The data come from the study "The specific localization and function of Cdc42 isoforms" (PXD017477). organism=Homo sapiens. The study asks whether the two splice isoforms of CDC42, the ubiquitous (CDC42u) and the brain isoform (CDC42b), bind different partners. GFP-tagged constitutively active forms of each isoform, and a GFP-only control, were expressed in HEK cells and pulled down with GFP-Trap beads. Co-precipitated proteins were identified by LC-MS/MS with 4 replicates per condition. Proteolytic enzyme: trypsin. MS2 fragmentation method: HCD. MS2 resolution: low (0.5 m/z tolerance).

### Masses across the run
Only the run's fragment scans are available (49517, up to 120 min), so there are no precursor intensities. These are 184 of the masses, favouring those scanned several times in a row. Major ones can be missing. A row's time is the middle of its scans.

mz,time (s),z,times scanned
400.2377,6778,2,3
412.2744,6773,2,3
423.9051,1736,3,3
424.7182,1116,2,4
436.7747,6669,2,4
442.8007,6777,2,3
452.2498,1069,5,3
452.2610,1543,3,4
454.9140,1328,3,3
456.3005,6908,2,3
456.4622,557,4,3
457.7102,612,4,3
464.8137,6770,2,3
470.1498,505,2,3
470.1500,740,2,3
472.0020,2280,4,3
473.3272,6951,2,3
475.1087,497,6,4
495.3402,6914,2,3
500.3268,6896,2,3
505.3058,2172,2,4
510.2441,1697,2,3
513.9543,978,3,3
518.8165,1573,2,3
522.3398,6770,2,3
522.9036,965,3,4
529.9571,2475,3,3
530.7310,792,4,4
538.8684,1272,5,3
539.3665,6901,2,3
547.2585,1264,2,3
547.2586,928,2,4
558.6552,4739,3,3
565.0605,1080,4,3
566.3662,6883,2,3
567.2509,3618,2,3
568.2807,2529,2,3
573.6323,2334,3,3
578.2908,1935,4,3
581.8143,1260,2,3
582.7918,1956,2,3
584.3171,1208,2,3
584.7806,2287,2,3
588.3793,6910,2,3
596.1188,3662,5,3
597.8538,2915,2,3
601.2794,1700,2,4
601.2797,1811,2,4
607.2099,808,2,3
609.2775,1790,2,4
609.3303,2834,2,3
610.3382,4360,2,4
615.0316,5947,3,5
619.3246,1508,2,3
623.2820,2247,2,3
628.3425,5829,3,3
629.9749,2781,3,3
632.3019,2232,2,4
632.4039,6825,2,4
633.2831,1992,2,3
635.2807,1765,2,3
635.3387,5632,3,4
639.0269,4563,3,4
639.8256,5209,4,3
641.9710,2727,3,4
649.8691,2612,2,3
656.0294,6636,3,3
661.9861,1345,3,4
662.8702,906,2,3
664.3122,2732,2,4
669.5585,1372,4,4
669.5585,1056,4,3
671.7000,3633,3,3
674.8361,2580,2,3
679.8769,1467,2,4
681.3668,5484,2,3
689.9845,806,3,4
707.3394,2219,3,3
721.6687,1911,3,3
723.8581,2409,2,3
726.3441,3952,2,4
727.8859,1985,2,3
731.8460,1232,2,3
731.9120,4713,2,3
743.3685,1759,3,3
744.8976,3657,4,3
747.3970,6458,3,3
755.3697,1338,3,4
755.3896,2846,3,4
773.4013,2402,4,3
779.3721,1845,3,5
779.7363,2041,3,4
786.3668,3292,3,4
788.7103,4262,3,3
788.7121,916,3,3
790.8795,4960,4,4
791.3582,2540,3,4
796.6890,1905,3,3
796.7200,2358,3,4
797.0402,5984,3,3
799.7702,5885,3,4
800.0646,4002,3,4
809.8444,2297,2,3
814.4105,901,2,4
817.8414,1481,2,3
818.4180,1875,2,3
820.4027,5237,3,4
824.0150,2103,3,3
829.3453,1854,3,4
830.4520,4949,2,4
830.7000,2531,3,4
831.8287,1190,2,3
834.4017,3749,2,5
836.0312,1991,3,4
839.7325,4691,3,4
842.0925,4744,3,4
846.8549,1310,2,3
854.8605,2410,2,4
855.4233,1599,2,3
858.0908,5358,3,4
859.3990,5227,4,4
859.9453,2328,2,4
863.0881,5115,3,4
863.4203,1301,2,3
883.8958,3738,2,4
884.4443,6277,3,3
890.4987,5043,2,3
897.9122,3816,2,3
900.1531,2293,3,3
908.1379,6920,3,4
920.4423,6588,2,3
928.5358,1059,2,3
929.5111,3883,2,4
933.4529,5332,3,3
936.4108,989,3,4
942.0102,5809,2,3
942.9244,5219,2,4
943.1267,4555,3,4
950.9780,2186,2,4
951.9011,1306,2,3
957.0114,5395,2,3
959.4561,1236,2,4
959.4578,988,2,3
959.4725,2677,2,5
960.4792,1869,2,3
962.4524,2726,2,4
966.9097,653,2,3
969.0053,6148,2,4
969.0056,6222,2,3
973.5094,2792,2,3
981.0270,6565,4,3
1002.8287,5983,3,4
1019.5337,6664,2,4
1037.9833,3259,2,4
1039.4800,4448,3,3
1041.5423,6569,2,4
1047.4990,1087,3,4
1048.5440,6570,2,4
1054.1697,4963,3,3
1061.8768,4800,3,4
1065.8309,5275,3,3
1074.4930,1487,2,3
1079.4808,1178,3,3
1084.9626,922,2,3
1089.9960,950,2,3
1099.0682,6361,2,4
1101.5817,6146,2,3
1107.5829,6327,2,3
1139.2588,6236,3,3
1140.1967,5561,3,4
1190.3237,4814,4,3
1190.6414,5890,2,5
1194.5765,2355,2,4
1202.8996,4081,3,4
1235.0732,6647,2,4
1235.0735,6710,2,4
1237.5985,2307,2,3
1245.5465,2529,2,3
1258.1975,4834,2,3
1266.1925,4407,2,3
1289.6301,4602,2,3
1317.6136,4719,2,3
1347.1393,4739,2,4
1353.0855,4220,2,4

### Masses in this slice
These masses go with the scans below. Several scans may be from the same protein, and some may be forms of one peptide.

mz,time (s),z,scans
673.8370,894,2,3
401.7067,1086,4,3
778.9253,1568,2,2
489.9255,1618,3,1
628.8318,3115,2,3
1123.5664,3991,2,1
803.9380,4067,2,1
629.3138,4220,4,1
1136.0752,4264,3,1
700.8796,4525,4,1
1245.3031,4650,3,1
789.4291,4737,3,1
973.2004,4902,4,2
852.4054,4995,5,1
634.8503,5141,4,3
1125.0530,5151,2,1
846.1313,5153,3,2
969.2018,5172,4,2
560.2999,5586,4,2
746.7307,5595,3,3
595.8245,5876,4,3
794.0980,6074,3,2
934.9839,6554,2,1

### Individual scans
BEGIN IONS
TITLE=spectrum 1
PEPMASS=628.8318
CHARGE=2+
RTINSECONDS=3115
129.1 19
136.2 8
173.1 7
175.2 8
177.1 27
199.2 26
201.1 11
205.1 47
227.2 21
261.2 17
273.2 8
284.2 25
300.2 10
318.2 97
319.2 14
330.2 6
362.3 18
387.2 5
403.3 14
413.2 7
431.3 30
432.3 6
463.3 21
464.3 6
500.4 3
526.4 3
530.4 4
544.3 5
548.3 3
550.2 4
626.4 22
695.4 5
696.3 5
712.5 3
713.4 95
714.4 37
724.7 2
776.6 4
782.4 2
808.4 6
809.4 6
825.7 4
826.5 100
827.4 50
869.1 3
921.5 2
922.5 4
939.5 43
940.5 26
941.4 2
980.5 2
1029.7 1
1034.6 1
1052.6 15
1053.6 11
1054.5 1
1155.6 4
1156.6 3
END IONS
Annotated peaks: 261.2 = y2 +NK, 362.3 = y3 +T, 463.3 = y4 +T, 626.4 = y5 +Y, 713.4 = y6 +S, 826.5 = y7 +I, 939.5 = y8 +L, 1052.6 = y9 +L, 1155.6 = y10 +C, 205.1 = b2 +TC, 318.2 = b3 +L, 431.3 = b4 +L, 544.3 = b5 +I, 129.1 = y1-H2O, 695.4 = y6-H2O, 808.4 = y7-H2O, 921.5 = y8-H2O, 922.5 = y8-NH3, 1034.6 = y9-H2O, 300.2 = b3-H2O, 413.2 = b4-H2O, 526.4 = b5-H2O, 776.6 = b7-H2O, 177.1 = a2, 403.3 = a4, 136.2 = immonium Y, 432.3 = b4 isotope, 464.3 = y4 isotope, 714.4 = y6 isotope, 827.4 = y7 isotope, 940.5 = y8 isotope, 1053.6 = y9 isotope, 1156.6 = y10 isotope
Proposed peptide: TCLLISYTTNK
How sure: highly likely

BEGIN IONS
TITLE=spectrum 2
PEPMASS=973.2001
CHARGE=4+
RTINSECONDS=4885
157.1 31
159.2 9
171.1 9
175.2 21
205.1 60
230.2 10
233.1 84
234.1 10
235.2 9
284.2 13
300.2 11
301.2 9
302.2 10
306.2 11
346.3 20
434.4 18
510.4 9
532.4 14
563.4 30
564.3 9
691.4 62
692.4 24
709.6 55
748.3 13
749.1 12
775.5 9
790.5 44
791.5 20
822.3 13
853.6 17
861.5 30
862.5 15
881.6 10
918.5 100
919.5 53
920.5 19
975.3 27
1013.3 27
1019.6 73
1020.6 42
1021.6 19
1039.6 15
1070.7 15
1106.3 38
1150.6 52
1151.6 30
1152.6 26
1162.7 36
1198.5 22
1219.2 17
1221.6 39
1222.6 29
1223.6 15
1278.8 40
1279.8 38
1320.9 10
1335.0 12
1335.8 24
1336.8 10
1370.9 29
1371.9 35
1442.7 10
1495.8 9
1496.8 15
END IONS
Annotated peaks: 175.2 = y1 +R, 306.2 = y2 +M, 434.4 = y3 +Q, 563.4 = y4 +E, 691.4 = y5 +Q, 790.5 = y6 +V, 861.5 = y7 +A, 918.5 = y8 +G, 1019.6 = y9 +T, 510.4 = y9++, 1150.6 = y10 +M, 1221.6 = y11 +A, 1013.3 = y20++, 233.1 = b2 +TM, 346.3 = b3 +I, 532.4 = b5 +GE, 1278.8 = b25++, 157.1 = y1-H2O, 205.1 = a2, 1370.9 = b27++ or b12, 564.3 = y4 isotope, 692.4 = y5 isotope, 791.5 = y6 isotope, 862.5 = y7 isotope, 919.5 = y8 isotope, 1020.6 = y9 isotope, 1151.6 = y10 isotope, 1222.6 = y11 isotope
Proposed peptide: TMIGEPMNFVHLTHIGSGEM[Oxidation]GAGDGLAMTGAVQEQMR
How sure: about even
Next best: TMIGEPM[Oxidation]NFVHLTHIGSGEMGAGDGLAMTGAVQEQMR (less likely)

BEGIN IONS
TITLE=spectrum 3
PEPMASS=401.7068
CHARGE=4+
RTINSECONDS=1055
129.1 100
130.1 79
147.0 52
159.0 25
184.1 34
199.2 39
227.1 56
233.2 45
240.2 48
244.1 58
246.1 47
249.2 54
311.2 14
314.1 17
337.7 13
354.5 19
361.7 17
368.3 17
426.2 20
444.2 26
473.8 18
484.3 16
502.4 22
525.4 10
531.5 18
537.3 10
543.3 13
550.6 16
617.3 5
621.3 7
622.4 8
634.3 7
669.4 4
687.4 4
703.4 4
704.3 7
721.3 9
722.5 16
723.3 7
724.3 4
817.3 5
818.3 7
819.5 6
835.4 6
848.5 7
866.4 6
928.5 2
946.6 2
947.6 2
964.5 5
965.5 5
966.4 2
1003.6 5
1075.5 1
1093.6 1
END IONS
Annotated peaks: 147.0 = y1 +K, 244.1 = y2 +P, 484.3 = y4 +HC, 621.3 = y5 +H, 311.2 = y5++, 722.5 = y6 +T, 361.7 = y6++, 835.4 = y7 +I, 964.5 = y8 +E, 531.5 = y9++ +P, 354.5 = y9+++, 444.2 = b3 +EKW, 543.3 = b4 +V, 129.1 = y1-H2O, 227.1 = y2-NH3, 704.3 = y6-H2O, 818.3 = y7-NH3, 473.8 = y8-H2O++, 240.2 = b2-H2O, 426.2 = b3-H2O, 622.4 = b5-H2O, 159.0 = immonium W, 723.3 = y6 isotope
Proposed peptide: EKWVPEITHHCPK
How sure: highly likely

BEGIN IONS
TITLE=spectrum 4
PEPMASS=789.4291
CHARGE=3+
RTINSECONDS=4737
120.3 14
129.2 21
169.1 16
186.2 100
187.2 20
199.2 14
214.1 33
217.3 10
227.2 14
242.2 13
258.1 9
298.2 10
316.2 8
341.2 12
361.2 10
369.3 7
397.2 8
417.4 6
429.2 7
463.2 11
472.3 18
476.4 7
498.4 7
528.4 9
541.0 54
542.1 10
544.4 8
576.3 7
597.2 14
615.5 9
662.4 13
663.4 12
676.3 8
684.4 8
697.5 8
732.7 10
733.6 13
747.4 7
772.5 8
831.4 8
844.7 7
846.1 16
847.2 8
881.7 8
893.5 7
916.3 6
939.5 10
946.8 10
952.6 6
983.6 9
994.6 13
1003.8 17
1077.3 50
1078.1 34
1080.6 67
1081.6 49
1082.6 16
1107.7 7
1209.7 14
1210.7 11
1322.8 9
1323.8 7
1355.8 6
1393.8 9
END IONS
Annotated peaks: 528.4 = y4, 983.6 = y8, 1080.6 = y9 +P, 541.0 = y9++, 1209.7 = y10 +E, 1322.8 = y11 +L, 1393.8 = y12 +A, 697.5 = y12++, 846.1 = y15++ +ILA, 881.7 = y16++ +A, 1003.8 = y18++ +DE, 1077.3 = y19++ +F, 214.1 = b2 +NV, 361.2 = b3 +F, 476.4 = b4 +D, 676.3 = b6 +EA, 129.2 = y1-H2O, 994.6 = y18-H2O++, 772.5 = b7-NH3, 186.2 = a2, 120.3 = immonium F, 1081.6 = y9 isotope, 1210.7 = y10 isotope, 1323.8 = y11 isotope
Proposed peptide: NVFDEAILAALEPPETQPKRK
How sure: almost certain

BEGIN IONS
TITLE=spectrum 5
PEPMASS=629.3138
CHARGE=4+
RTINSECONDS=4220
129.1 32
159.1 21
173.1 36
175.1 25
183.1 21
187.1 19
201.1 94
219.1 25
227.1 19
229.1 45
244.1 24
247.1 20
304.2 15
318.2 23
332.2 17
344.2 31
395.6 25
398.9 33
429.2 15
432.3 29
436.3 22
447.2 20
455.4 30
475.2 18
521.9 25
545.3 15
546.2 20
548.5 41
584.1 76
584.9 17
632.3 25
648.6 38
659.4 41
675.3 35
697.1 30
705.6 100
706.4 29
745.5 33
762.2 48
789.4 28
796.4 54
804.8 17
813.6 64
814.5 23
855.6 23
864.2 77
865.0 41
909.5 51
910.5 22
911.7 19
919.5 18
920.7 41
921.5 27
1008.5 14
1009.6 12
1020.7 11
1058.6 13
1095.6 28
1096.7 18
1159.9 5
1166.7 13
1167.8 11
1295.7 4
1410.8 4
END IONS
Annotated peaks: 175.1 = y1 +R, 304.2 = y2 +E, 432.3 = y3 +K, 545.3 = y4 +L, 659.4 = y5 +N, 796.4 = y6 +H, 398.9 = y6++, 909.5 = y7 +L, 455.4 = y7++, 1008.5 = y8 +V, 1095.6 = y9 +S, 548.5 = y9++, 1166.7 = y10 +A, 584.1 = y10++, 1295.7 = y11 +E, 648.6 = y11++, 705.6 = y12++ +N, 762.2 = y13++ +L, 813.6 = y14++ +C, 864.2 = y15++ +T, 920.7 = y16++ +L, 1020.7 = y18++ +AE, 229.1 = b2 +VE, 344.2 = b3 +D, 475.2 = b4 +M, 546.2 = b5 +A, 675.3 = b6 +E, 919.5 = b17-H2O++, 201.1 = a2, 447.2 = a4, 910.5 = y7 isotope, 1096.7 = y9 isotope, 1167.8 = y10 isotope
Proposed peptide: VEDMAELTCLNEASVLHNLKER
How sure: highly likely

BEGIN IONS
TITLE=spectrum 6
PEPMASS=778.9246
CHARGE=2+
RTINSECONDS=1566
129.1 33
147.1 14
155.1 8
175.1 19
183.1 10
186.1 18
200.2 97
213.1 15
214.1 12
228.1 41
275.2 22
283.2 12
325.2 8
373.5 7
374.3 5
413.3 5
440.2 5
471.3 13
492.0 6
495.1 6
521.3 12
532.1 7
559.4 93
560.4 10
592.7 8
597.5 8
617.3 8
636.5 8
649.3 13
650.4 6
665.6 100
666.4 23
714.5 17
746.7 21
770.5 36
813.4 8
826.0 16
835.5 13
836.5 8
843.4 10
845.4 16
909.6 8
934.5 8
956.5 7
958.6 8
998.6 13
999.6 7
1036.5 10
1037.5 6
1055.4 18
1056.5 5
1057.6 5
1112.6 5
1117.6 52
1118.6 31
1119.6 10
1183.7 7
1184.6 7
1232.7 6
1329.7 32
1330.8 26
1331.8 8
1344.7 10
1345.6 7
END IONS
Annotated peaks: 147.1 = y1 +K, 275.2 = y2 +K, 374.3 = y3 +V, 521.3 = y4 +F, 636.5 = y5 +D, 835.5 = y7 +AQ, 1117.6 = y10 +PGK, 559.4 = y10++, 1232.7 = y11 +D, 1329.7 = y12 +P, 665.6 = y12++, 228.1 = b2 +NL, 325.2 = b3 +P, 440.2 = b4 +D, 1036.5 = b10, 1183.7 = b11 +F, 129.1 = y1-H2O, 200.2 = a2, 836.5 = y7 isotope, 1037.5 = b10 isotope, 1118.6 = y10 isotope, 1184.6 = b11 isotope, 1330.8 = y12 isotope
Proposed peptide: NLPDPGKAQDFVKK
How sure: almost certain

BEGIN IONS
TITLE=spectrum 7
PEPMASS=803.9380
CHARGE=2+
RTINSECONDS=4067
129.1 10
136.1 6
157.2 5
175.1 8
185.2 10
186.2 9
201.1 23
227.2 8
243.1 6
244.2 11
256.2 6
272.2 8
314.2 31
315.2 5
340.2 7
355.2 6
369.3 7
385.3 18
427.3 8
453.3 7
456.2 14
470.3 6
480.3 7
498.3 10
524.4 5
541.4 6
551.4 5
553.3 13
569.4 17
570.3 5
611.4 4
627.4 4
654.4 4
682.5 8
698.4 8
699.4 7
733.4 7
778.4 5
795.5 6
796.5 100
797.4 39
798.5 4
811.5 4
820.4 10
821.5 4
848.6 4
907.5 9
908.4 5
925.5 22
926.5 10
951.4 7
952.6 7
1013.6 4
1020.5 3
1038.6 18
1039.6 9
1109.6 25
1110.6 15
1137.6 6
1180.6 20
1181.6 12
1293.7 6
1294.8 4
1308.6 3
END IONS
Annotated peaks: 244.2 = y2 +PK, 699.4 = y6, 796.5 = y7 +P, 925.5 = y8 +E, 1038.6 = y9 +L, 1109.6 = y10 +A, 1180.6 = y11 +A, 1293.7 = y12 +L, 201.1 = b2 +EA, 314.2 = b3 +I, 427.3 = b4 +L, 498.3 = b5 +A, 569.4 = b6 +A, 682.5 = b7 +L, 811.5 = b8 +E, 129.1 = y1-H2O, 227.2 = y2-NH3, 355.2 = y3-NH3, 456.2 = y4-NH3, 778.4 = y7-H2O, 907.5 = y8-H2O, 1020.5 = y9-H2O, 480.3 = b5-H2O, 551.4 = b6-H2O, 470.3 = a5, 541.4 = a6, 654.4 = a7, 570.3 = b6 isotope, 797.4 = y7 isotope, 926.5 = y8 isotope, 1039.6 = y9 isotope, 1110.6 = y10 isotope, 1181.6 = y11 isotope, 1294.8 = y12 isotope
Proposed peptide: EAILAALEPPETQPK
How sure: almost certain

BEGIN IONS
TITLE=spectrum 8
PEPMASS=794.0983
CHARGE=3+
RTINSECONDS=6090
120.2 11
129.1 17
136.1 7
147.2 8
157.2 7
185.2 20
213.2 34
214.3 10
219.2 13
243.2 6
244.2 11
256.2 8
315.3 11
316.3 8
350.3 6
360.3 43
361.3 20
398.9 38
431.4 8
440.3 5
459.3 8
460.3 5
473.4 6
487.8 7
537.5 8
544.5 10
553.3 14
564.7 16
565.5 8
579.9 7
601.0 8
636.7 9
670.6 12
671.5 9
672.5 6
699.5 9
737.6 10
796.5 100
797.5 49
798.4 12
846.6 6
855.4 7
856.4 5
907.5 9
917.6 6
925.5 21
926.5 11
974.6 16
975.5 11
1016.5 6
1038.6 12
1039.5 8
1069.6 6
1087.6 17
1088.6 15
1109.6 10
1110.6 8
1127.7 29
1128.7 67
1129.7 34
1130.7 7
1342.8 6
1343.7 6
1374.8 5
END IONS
Compared with scan 7, the neutral mass is about 773.41 Da heavier. Recurring here: scan 7's y2, y6, y7, y8, y9 and y10. Moved by the same mass: scan 7's b2 to 974.6 (b9 here), b3 to 1087.6 (b10 here), b6 to 1342.8 (b13 here).
Annotated peaks: 147.2 = y1 +K, 244.2 = y2 +P, 473.4 = y4 +TQ, 699.5 = y6 +PE, 350.3 = y6++, 796.5 = y7 +P, 398.9 = y7++, 925.5 = y8 +E, 1038.6 = y9 +L, 1109.6 = y10 +A, 737.6 = y20+++, 974.6 = b9, 487.8 = b9++, 1087.6 = b10 +I, 544.5 = b10++, 601.0 = b11++ +L, 636.7 = b12++ +A, 1342.8 = b13 +A, 129.1 = y1-H2O, 907.5 = y8-H2O, 120.2 = immonium F, 797.5 = y7 isotope, 926.5 = y8 isotope, 975.5 = b9 isotope, 1039.5 = y9 isotope, 1088.6 = b10 isotope, 1110.6 = y10 isotope
Proposed peptide: GLKNVFDEAILAALEPPETQPK
How sure: almost certain

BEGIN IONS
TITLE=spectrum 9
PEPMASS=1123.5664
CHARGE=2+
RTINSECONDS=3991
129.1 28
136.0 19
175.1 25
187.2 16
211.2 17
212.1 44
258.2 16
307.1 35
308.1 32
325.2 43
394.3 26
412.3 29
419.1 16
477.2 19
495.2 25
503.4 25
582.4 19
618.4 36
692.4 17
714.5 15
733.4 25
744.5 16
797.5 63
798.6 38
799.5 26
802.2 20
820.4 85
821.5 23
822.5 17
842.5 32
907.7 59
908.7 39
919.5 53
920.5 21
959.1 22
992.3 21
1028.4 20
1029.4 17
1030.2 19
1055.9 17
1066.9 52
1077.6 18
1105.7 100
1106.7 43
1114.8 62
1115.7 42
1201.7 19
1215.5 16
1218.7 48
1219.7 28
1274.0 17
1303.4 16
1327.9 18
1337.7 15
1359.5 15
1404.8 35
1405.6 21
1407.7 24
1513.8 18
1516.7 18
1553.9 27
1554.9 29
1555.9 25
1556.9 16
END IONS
Annotated peaks: 503.4 = y4, 618.4 = y5 +D, 733.4 = y6 +D, 820.4 = y7 +S, 919.5 = y8 +V, 1105.7 = y9 +W, 1218.7 = y10 +L, 1404.8 = y11 +W, 1066.9 = y18++, 212.1 = b2 +NP, 325.2 = b3 +L, 412.3 = b4 +S, 714.5 = b7 +TSN, 842.5 = b8 +Q, 1028.4 = b9 +W, 1513.8 = b13, 129.1 = y1-H2O, 1201.7 = y10-NH3, 307.1 = b3-H2O, 394.3 = b4-H2O, 495.2 = b5-H2O, 582.4 = b6-H2O, 1114.8 = parent-H2O++, 821.5 = y7 isotope, 920.5 = y8 isotope, 1106.7 = y9 isotope, 1219.7 = y10 isotope, 1405.6 = y11 isotope
Proposed peptide: NPLSTSNQWLWVSDDTVRK
How sure: almost certain

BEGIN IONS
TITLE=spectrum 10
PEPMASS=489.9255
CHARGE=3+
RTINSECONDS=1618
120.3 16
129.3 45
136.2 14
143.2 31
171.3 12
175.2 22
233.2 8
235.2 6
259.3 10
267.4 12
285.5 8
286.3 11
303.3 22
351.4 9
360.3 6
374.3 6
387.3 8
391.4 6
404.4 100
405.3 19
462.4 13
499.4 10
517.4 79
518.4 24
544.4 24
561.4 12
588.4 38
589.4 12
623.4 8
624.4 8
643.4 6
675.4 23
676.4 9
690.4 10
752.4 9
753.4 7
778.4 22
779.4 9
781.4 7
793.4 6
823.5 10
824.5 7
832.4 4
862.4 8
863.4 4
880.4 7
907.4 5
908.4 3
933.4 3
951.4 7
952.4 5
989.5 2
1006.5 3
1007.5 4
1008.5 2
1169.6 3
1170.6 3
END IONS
Annotated peaks: 175.2 = y1 +R, 303.3 = y2 +Q, 404.4 = y3 +T, 517.4 = y4 +L, 259.3 = y4++, 588.4 = y5 +A, 675.4 = y6 +S, 778.4 = y7 +C, 907.4 = y8 +E, 1006.5 = y9 +V, 1169.6 = y10 +Y, 171.3 = b2 +AV, 462.4 = b4 +KY, 561.4 = b5 +V, 690.4 = b6 +E, 793.4 = b7 +C, 880.4 = b8 +S, 951.4 = b9 +A, 387.3 = y3-NH3, 499.4 = y4-H2O, 989.5 = y9-NH3, 544.4 = b5-NH3, 862.4 = b8-H2O, 933.4 = b9-H2O, 143.2 = a2, 136.2 = immonium Y, 405.3 = y3 isotope, 518.4 = y4 isotope, 589.4 = y5 isotope, 676.4 = y6 isotope, 779.4 = y7 isotope, 863.4 = b8-H2O isotope, 908.4 = y8 isotope, 952.4 = b9 isotope
Proposed peptide: AVKYVECSALTQR
How sure: highly likely

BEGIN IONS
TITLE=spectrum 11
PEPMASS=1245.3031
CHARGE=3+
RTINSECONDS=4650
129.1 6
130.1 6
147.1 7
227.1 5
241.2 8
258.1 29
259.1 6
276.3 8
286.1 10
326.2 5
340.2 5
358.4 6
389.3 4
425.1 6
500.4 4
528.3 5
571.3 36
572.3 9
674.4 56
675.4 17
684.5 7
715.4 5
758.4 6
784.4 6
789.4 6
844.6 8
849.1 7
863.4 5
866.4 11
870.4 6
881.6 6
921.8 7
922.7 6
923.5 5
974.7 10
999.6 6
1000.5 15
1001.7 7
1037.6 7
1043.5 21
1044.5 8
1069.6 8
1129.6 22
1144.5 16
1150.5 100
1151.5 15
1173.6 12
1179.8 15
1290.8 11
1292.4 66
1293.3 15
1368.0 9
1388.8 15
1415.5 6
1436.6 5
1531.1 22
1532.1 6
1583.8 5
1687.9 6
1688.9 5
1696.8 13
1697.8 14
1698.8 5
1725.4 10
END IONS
Annotated peaks: 147.1 = y1 +K, 276.3 = y2 +E, 389.3 = y3 +I, 674.4 = y6 +PST, 789.4 = y7 +D, 1173.6 = y10 +LRD, 1687.9 = y15, 844.6 = y15++, 1179.8 = y21++, 1292.4 = y23++ +PK, 1368.0 = y24++ +C[+47.9847], 1725.4 = y30++, 1150.5 = y30+++, 286.1 = b2 +WV, 863.4 = b7, 1000.5 = b8 +H, 974.7 = b16++, 1531.1 = b26++, 129.1 = y1-H2O, 258.1 = a2 or y2-H2O, 1043.5 = y9-NH3 or b18-H2O++, 675.4 = y6 isotope, 1001.7 = b8 isotope, 1688.9 = y15 isotope
Proposed peptide: WVPEITHHC[+47.9847]PKTPFLLVGTQIDLRDDPSTIEK
How sure: about even

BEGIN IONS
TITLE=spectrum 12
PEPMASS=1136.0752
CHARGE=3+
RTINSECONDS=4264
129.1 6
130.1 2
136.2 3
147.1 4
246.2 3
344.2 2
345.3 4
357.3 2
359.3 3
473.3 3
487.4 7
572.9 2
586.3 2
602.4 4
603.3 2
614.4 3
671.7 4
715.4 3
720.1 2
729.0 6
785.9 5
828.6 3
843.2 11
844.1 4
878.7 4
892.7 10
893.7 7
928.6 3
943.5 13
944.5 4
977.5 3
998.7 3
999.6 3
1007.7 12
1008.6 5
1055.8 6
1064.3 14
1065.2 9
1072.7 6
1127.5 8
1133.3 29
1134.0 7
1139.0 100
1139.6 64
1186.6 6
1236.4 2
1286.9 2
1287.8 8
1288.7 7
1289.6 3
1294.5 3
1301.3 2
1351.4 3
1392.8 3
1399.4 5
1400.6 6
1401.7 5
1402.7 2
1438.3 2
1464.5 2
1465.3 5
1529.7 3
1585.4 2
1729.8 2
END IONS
Annotated peaks: none
Proposed peptide: unknown

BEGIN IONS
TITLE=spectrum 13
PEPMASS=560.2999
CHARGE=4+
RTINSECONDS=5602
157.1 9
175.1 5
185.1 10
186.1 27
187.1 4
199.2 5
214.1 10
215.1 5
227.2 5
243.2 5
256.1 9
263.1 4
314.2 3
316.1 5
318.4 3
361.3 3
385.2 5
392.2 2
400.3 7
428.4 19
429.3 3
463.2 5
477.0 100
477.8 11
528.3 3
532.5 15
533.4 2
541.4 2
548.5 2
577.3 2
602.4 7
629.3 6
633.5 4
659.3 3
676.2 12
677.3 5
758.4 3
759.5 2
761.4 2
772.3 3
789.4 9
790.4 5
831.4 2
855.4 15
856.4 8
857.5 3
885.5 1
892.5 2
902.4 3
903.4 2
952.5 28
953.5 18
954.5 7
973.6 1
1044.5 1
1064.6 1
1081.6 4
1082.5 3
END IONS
Relative to scan 4, the neutral mass is about 128.09 Da lighter. The peaks in common include that scan's b2, b3 and b6. Moved by the same mass, divided by the ion's charge: scan 4's y4 to 400.3 (y3 here), y8 to 855.4 (y7 here), y9 to 952.5 (y8 here), y9++ to 477.0 (y8++ here), y10 to 1081.6 (y9 here).
Annotated peaks: 175.1 = y1 +R, 400.3 = y3 +PK, 528.3 = y4 +Q, 629.3 = y5 +T, 758.4 = y6 +E, 855.4 = y7 +P, 428.4 = y7++, 952.5 = y8 +P, 477.0 = y8++, 1081.6 = y9 +E, 541.4 = y9++, 633.5 = y11++ +AL, 214.1 = b2 +NV, 361.3 = b3 +F, 676.2 = b6 +DEA, 789.4 = b7 +I, 902.4 = b8 +L, 973.6 = b9 +A, 1044.5 = b10 +A, 157.1 = y1-H2O, 659.3 = b6-NH3, 772.3 = b7-NH3, 186.1 = a2, 577.3 = a5, 761.4 = a7, 677.3 = b6 isotope, 790.4 = b7 isotope, 856.4 = y7 isotope, 903.4 = b8 isotope, 953.5 = y8 isotope, 1082.5 = y9 isotope
Proposed peptide: NVFDEAILAALEPPETQPKR
How sure: almost certain

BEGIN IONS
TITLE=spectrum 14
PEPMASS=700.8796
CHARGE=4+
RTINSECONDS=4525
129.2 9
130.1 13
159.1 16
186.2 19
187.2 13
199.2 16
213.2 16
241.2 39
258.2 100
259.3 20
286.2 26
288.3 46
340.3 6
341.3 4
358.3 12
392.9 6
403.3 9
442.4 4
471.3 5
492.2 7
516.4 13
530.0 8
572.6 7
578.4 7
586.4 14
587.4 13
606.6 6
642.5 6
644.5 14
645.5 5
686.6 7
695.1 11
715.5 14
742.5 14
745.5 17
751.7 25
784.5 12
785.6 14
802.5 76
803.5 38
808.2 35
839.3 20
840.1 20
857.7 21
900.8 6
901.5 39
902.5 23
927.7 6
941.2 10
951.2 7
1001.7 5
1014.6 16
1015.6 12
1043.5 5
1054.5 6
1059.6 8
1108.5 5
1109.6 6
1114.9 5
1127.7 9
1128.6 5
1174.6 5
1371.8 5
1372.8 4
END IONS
Annotated peaks: 288.3 = y2 +LR, 403.3 = y3 +D, 516.4 = y4 +I, 644.5 = y5 +Q, 745.5 = y6 +T, 802.5 = y7 +G, 901.5 = y8 +V, 1014.6 = y9 +L, 1127.7 = y10 +L, 1371.8 = y12 +PF, 686.6 = y12++, 839.3 = y22+++, 286.2 = b2 +WV, 715.5 = b12++, 784.5 = y7-H2O, 258.2 = a2, 159.1 = immonium W, 645.5 = y5 isotope, 803.5 = y7 isotope, 902.5 = y8 isotope, 1015.6 = y9 isotope, 1128.6 = y10 isotope, 1372.8 = y12 isotope
Proposed peptide: WVPEITHHCPKTPFLLVGTQIDLR
How sure: highly likely

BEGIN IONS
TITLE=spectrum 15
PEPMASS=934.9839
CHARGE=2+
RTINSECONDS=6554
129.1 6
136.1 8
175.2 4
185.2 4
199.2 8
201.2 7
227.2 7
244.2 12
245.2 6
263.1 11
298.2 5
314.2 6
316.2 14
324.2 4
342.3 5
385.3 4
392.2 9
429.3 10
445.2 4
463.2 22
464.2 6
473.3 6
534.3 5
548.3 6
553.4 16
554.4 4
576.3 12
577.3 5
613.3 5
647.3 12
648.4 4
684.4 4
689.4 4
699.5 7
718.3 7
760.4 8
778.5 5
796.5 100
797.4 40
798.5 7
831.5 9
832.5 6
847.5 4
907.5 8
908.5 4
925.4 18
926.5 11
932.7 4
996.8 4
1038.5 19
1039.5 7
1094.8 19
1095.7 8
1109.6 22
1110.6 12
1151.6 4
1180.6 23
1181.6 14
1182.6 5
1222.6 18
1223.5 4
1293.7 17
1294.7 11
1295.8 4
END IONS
Compared with scan 7, this peptide measures about 262.09 Da heavier. The peaks in common include scan 7's y2, y6, y7, y8, y9, y10, y11 and y12. Shifted by that mass: scan 7's b2 to 463.2 (b4 here), b3 to 576.3 (b5 here), b4 to 689.4 (b6 here), b5 to 760.4 (b7 here), b6 to 831.5 (b8 here).
Annotated peaks: 244.2 = y2 +PK, 473.3 = y4 +TQ, 699.5 = y6 +PE, 796.5 = y7 +P, 925.4 = y8 +E, 1038.5 = y9 +L, 1109.6 = y10 +A, 1180.6 = y11 +A, 1293.7 = y12 +L, 647.3 = y12++, 263.1 = b2 +FD, 392.2 = b3 +E, 463.2 = b4 +A, 576.3 = b5 +I, 689.4 = b6 +L, 760.4 = b7 +A, 831.5 = b8 +A, 129.1 = y1-H2O, 227.2 = y2-NH3, 778.5 = y7-H2O, 907.5 = y8-H2O, 445.2 = b4-H2O, 548.3 = a5, 464.2 = b4 isotope, 577.3 = b5 isotope, 797.4 = y7 isotope, 832.5 = b8 isotope, 1039.5 = y9 isotope, 1110.6 = y10 isotope, 1181.6 = y11 isotope, 1294.7 = y12 isotope
Proposed peptide: FDEAILAALEPPETQPK
How sure: almost certain

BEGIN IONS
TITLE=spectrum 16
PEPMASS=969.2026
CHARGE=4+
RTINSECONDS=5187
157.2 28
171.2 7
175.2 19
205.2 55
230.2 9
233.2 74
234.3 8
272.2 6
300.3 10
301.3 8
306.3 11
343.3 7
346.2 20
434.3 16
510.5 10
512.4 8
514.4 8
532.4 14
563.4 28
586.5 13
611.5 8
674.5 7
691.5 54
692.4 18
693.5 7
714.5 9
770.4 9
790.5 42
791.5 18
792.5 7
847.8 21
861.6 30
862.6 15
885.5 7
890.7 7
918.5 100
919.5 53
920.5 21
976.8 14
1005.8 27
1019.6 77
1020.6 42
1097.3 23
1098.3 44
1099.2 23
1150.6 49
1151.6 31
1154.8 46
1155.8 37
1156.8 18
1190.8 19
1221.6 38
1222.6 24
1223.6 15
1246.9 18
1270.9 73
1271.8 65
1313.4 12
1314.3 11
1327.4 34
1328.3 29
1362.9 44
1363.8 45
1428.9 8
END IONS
Annotated peaks: 175.2 = y1 +R, 306.3 = y2 +M, 434.3 = y3 +Q, 563.4 = y4 +E, 691.5 = y5 +Q, 790.5 = y6 +V, 861.6 = y7 +A, 918.5 = y8 +G, 1019.6 = y9 +T, 510.5 = y9++, 1150.6 = y10 +M, 1221.6 = y11 +A, 976.8 = y19++, 233.2 = b2 +TM, 346.2 = b3 +I, 532.4 = b5 +GE, 1270.9 = b25++, 847.8 = b25+++, 1327.4 = b26++ +L, 885.5 = b26+++, 1362.9 = b27++ +A, 157.2 = y1-H2O, 674.5 = y5-NH3, 514.4 = b5-H2O, 205.2 = a2, 611.5 = y11++ or b6-H2O, 692.4 = y5 isotope, 791.5 = y6 isotope, 862.6 = y7 isotope, 919.5 = y8 isotope, 1020.6 = y9 isotope, 1151.6 = y10 isotope, 1222.6 = y11 isotope
Proposed peptide: TMIGEPMNFVHLTHIGSGEMGAGDGLAMTGAVQEQMR
How sure: highly likely

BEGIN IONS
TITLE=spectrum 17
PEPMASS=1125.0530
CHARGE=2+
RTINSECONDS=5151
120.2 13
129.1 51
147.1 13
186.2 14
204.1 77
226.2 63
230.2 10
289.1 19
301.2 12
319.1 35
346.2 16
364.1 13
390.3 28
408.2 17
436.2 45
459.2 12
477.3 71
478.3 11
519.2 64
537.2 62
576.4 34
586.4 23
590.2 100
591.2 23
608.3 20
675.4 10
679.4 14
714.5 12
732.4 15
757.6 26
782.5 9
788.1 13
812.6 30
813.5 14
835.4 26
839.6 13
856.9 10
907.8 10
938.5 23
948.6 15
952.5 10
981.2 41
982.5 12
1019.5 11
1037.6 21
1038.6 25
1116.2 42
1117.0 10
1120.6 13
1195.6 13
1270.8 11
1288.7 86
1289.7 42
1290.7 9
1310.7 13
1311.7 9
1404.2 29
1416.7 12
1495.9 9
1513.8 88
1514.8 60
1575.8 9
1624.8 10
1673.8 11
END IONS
Annotated peaks: 147.1 = y1 +K, 204.1 = y2 +G, 319.1 = y3 +D, 390.3 = y4 +A, 477.3 = y5 +S, 576.4 = y6 +V, 675.4 = y7 +V, 732.4 = y8 +G, 835.4 = y9 +C, 948.6 = y10 +L, 1019.5 = y11 +A, 1120.6 = y12 +T, 1288.7 = y14 +PA, 1416.7 = y15 +K, 1513.8 = y16 +P, 757.6 = y16++, 907.8 = y19++ +TAQ, 981.2 = y20++ +F, 1038.6 = y21++ +D, 289.1 = b2 +[+42.0106]-MD, 436.2 = b3 +F, 537.2 = b4 +T, 608.3 = b5 +A, 788.1 = b15++, 1673.8 = b16 +V, 129.1 = y1-H2O, 186.2 = y2-H2O, 301.2 = y3-H2O, 459.2 = y5-H2O, 714.5 = y8-H2O, 1495.9 = y16-H2O, 1624.8 = y17-NH3, 812.6 = y17-H2O++, 519.2 = b4-H2O, 590.2 = b5-H2O, 408.2 = a3, 1116.2 = parent-H2O++, 120.2 = immonium F, 478.3 = y5 isotope, 591.2 = b5-H2O isotope, 1289.7 = y14 isotope, 1514.8 = y16 isotope
Proposed peptide: [+42.0106]-MDFTAQPKPATALCGVVSADGK
How sure: highly likely

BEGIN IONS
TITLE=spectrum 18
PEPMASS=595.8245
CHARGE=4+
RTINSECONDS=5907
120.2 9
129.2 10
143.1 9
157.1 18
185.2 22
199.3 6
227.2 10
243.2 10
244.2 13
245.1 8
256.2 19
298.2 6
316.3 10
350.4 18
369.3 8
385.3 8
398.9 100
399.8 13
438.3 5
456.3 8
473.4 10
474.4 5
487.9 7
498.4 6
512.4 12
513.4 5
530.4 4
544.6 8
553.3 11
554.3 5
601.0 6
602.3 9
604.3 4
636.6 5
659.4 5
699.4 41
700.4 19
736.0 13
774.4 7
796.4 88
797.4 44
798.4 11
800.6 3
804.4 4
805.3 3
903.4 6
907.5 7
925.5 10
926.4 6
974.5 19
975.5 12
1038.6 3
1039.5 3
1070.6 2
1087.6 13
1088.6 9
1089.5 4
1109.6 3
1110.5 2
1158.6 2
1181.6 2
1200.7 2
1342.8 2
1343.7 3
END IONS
The same neutral mass as scan 8, in a different charge state, but 3 min earlier. The peaks in common include scan 8's y4, y6, y6++, y7, y7++, y8, y9 and y10.
Annotated peaks: 244.2 = y2 +PK, 473.4 = y4 +TQ, 602.3 = y5 +E, 699.4 = y6 +P, 350.4 = y6++, 796.4 = y7 +P, 398.9 = y7++, 925.5 = y8 +E, 1038.6 = y9 +L, 1109.6 = y10 +A, 512.4 = b5, 659.4 = b6 +F, 774.4 = b7 +D, 903.4 = b8 +E, 974.5 = b9 +A, 487.9 = b9++, 1087.6 = b10 +I, 544.6 = b10++, 1200.7 = b11 +L, 601.0 = b11++, 636.6 = b12++ +A, 1342.8 = b13 +A, 129.2 = y1-H2O, 227.2 = y2-NH3, 456.3 = y4-NH3, 907.5 = y8-H2O, 1070.6 = b10-NH3, 143.1 = a2, 385.3 = a4, 120.2 = immonium F, 513.4 = b5 isotope, 700.4 = y6 isotope, 797.4 = y7 isotope, 926.4 = y8 isotope, 975.5 = b9 isotope, 1088.6 = b10 isotope, 1110.5 = y10 isotope
Proposed peptide: GLKNVFDEAILAALEPPETQPK
How sure: almost certain

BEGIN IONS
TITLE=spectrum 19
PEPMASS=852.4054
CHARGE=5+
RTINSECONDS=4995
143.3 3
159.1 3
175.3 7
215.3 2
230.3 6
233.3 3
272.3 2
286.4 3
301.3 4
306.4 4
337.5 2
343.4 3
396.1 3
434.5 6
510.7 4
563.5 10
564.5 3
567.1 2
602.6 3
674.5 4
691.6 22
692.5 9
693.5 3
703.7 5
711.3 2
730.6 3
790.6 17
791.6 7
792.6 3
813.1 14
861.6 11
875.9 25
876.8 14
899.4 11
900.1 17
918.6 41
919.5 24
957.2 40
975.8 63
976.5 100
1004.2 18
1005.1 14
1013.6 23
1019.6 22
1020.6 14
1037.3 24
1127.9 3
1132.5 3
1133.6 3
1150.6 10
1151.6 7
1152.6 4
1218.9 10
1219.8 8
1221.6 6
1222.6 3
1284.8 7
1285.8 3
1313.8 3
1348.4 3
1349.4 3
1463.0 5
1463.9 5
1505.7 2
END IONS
Relative to scan 16, this peptide measures about 384.21 Da heavier. Shared peaks include scan 16's y5, y6, y7, y8, y9, y10, y11 and y19++. Moved by the same mass, divided by the ion's charge: that scan's b3 to 730.6 (b6 here), b25++ to 1463.0 (b28++ here), b25+++ to 975.8 (b28+++ here).
Annotated peaks: 175.3 = y1 +R, 306.4 = y2 +M, 434.5 = y3 +Q, 563.5 = y4 +E, 691.6 = y5 +Q, 790.6 = y6 +V, 861.6 = y7 +A, 918.6 = y8 +G, 1019.6 = y9 +T, 1150.6 = y10 +M, 1221.6 = y11 +A, 976.5 = y19++, 730.6 = b6, 1013.6 = b9 +GEP, 1218.9 = b22++, 813.1 = b22+++, 875.9 = b24+++ +MG, 1348.4 = b25++ +A, 899.4 = b25+++, 1463.0 = b28++ +GDG, 975.8 = b28+++, 1037.3 = b30+++ +LA, 674.5 = y5-NH3, 564.5 = y4 isotope, 692.5 = y5 isotope, 791.6 = y6 isotope, 919.5 = y8 isotope, 1020.6 = y9 isotope, 1151.6 = y10 isotope, 1222.6 = y11 isotope
Proposed peptide: IDRTMIGEPMNFVHLTHIGSGEMGAGDGLAMTGAVQEQMR
How sure: almost certain

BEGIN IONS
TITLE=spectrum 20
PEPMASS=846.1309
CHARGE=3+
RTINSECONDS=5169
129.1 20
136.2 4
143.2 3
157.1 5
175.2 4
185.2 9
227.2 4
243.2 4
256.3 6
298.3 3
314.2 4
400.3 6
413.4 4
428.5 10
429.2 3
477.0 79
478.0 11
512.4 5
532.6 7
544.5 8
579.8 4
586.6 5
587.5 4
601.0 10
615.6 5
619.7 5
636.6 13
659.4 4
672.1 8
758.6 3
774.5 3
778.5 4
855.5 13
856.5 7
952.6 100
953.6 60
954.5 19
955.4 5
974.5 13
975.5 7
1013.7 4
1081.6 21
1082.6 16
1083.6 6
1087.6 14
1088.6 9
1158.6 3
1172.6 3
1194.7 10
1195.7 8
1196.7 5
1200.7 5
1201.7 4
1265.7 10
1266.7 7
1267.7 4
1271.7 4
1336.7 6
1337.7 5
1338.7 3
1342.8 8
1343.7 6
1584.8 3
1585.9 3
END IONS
Against scan 8, the neutral mass is about 156.10 Da heavier. Recurring here: scan 8's b9, b10, b10++, b11++, b12++ and b13. Shifted by that mass, divided by the ion's charge: that scan's y2 to 400.3 (y3 here), y6 to 855.5 (y7 here), y6++ to 428.5 (y7++ here), y7 to 952.6 (y8 here), y7++ to 477.0 (y8++ here).
Annotated peaks: 175.2 = y1 +R, 400.3 = y3 +PK, 758.6 = y6 +ETQ, 855.5 = y7 +P, 428.5 = y7++, 952.6 = y8 +P, 477.0 = y8++, 1081.6 = y9 +E, 1194.7 = y10 +L, 1265.7 = y11 +A, 1336.7 = y12 +A, 413.4 = b4, 512.4 = b5 +V, 659.4 = b6 +F, 774.5 = b7 +D, 974.5 = b9 +EA, 1087.6 = b10 +I, 544.5 = b10++, 1200.7 = b11 +L, 601.0 = b11++, 1271.7 = b12 +A, 636.6 = b12++, 1342.8 = b13 +A, 672.1 = b13++, 1584.8 = b15 +LE, 157.1 = y1-H2O, 143.2 = a2, 856.5 = y7 isotope, 953.6 = y8 isotope, 975.5 = b9 isotope, 1082.6 = y9 isotope, 1088.6 = b10 isotope, 1195.7 = y10 isotope, 1201.7 = b11 isotope, 1266.7 = y11 isotope, 1337.7 = y12 isotope, 1343.7 = b13 isotope, 1585.9 = b15 isotope
Proposed peptide: GLKNVFDEAILAALEPPETQPKR
How sure: almost certain

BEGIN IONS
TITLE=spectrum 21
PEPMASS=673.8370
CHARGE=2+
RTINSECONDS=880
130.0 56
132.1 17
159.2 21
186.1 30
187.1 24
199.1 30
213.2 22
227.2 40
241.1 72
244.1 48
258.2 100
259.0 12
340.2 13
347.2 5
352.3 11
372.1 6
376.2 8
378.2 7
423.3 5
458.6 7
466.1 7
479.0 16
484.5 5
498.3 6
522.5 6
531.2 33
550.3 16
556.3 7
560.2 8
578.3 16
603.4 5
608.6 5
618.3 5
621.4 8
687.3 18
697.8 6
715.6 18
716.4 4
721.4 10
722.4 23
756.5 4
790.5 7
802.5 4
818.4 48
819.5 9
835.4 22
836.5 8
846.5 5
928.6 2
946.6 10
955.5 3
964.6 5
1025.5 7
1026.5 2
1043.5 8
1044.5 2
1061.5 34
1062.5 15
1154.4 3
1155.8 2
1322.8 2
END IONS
Relative to scan 3, the neutral mass is about 257.14 Da lighter. Shared peaks include that scan's y2, y5, y6, y7, y8 and y9++.
Annotated peaks: 244.1 = y2 +PK, 347.2 = y3 +C, 621.4 = y5 +HH, 722.4 = y6 +T, 835.4 = y7 +I, 964.6 = y8 +E, 1061.5 = y9 +P, 531.2 = y9++, 130.0 = y1-NH3, 227.2 = y2-NH3, 466.1 = y4-H2O, 603.4 = y5-H2O, 818.4 = y7-NH3, 946.6 = y8-H2O, 1043.5 = y9-H2O, 258.2 = a2, 819.5 = y7-NH3 isotope, 836.5 = y7 isotope, 1062.5 = y9 isotope
Proposed peptide: WVPEITHHCPK
How sure: highly likely

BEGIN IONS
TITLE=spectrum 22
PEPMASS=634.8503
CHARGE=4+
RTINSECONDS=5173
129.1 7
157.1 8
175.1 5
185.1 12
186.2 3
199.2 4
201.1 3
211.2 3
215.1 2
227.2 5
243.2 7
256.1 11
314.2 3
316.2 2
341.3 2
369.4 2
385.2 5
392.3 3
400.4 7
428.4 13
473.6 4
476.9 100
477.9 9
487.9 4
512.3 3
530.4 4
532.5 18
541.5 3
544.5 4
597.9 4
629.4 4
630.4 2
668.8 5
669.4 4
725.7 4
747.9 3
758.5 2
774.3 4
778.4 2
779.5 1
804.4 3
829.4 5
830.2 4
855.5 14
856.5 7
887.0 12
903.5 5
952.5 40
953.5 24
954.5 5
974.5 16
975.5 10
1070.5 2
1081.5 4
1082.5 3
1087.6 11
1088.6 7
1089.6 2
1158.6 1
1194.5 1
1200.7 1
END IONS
The same neutral mass as scan 20, at another charge and at about the same time. Shared peaks include that scan's y1, y3, y6, y7, y7++, y8, y8++ and y9.
Annotated peaks: 175.1 = y1 +R, 400.4 = y3 +PK, 629.4 = y5 +TQ, 758.5 = y6 +E, 855.5 = y7 +P, 428.4 = y7++, 952.5 = y8 +P, 476.9 = y8++, 1081.5 = y9 +E, 541.5 = y9++, 597.9 = y10++ +L, 512.3 = b5, 774.3 = b7 +FD, 903.5 = b8 +E, 974.5 = b9 +A, 487.9 = b9++, 1087.6 = b10 +I, 1200.7 = b11 +L, 157.1 = y1-H2O, 856.5 = y7 isotope, 953.5 = y8 isotope, 975.5 = b9 isotope, 1082.5 = y9 isotope, 1088.6 = b10 isotope
Proposed peptide: GLKNVFDEAILAALEPPETQPKR
How sure: almost certain

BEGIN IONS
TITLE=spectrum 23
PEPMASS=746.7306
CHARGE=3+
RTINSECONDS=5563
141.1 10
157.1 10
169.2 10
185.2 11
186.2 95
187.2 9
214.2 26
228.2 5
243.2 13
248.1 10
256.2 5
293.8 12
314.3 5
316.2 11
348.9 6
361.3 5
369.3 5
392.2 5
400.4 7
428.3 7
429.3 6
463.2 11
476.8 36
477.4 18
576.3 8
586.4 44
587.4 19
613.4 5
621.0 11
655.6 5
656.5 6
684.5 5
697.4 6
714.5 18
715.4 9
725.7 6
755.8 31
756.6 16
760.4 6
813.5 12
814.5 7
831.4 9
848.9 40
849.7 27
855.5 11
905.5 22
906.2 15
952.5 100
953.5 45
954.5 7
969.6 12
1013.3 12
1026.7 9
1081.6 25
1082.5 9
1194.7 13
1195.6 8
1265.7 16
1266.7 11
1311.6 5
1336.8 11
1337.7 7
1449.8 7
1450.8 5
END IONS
Same neutral mass as scan 13, at another charge. Shared peaks include scan 13's b2, b3, y3, y7, y7++, y8, y8++ and y9.
Annotated peaks: 400.4 = y3 +PKR, 855.5 = y7, 428.3 = y7++, 952.5 = y8 +P, 476.8 = y8++, 1081.6 = y9 +E, 1194.7 = y10 +L, 1265.7 = y11 +A, 1336.8 = y12 +A, 1449.8 = y13 +L, 725.7 = y13++, 1013.3 = y18++, 214.2 = b2 +NV, 361.3 = b3 +F, 157.1 = y1-H2O, 186.2 = a2, 953.5 = y8 isotope, 1082.5 = y9 isotope, 1195.6 = y10 isotope, 1266.7 = y11 isotope, 1337.7 = y12 isotope, 1450.8 = y13 isotope
Proposed peptide: NVFDEAILAALEPPETQPKR
How sure: almost certain

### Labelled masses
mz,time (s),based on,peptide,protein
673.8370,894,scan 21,WVPEITHHCPK,CDC42
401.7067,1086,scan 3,EKWVPEITHHCPK,CDC42
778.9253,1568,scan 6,NLPDPGKAQDFVKK,PDS5A
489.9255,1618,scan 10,AVKYVECSALTQR,a variant or close relative of CDC42
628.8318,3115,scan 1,TCLLISYTTNK,CDC42
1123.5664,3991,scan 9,NPLSTSNQWLWVSDDTVRK,USP30
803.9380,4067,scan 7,EAILAALEPPETQPK,a variant or close relative of CDC42
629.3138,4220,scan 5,VEDMAELTCLNEASVLHNLKER,MYH9
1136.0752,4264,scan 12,unlabelled,-
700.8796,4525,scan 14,WVPEITHHCPKTPFLLVGTQIDLR,CDC42
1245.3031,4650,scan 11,WVPEITHHC[+47.9847]PKTPFLLVGTQIDLRDDPSTIEK (only a guess),"CDC42, if the peptide is right"
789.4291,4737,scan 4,NVFDEAILAALEPPETQPKRK,a variant or close relative of CDC42
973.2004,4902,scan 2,TMIGEPMNFVHLTHIGSGEM[Oxidation]GAGDGLAMTGAVQEQMR (site uncertain),CDC42SE1
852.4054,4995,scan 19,IDRTMIGEPMNFVHLTHIGSGEMGAGDGLAMTGAVQEQMR,CDC42SE1
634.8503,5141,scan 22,GLKNVFDEAILAALEPPETQPKR,a variant or close relative of CDC42
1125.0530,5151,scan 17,[+42.0106]-MDFTAQPKPATALCGVVSADGK,PDS5A
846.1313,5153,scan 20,GLKNVFDEAILAALEPPETQPKR,a variant or close relative of CDC42
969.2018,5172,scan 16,TMIGEPMNFVHLTHIGSGEMGAGDGLAMTGAVQEQMR,CDC42SE1
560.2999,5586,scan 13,NVFDEAILAALEPPETQPKR,a variant or close relative of CDC42
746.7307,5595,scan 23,NVFDEAILAALEPPETQPKR,a variant or close relative of CDC42
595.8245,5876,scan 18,GLKNVFDEAILAALEPPETQPK,a variant or close relative of CDC42
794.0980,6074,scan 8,GLKNVFDEAILAALEPPETQPK,a variant or close relative of CDC42
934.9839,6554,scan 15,FDEAILAALEPPETQPK,a variant or close relative of CDC42

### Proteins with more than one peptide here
- Scans 1, 3, 4, 7, 8, 10, 13, 14, 15, 18, 20, 21, 22 and 23: 11 peptides of Cell division control protein 42 homolog (CDC42, P60953) or of its close relatives. Scan 11 may belong here too.
- Scans 2, 16 and 19: 2 peptides of CDC42 small effector protein 1 (CDC42SE1, Q9NRR8). These scans cover residues 25-64 of its 79 residues.
- Scans 6 and 17: 2 peptides of Sister chromatid cohesion protein PDS5 homolog A (PDS5A, Q29RF7). These scans cover residues 1-22 and 545-558 of its 1337 residues.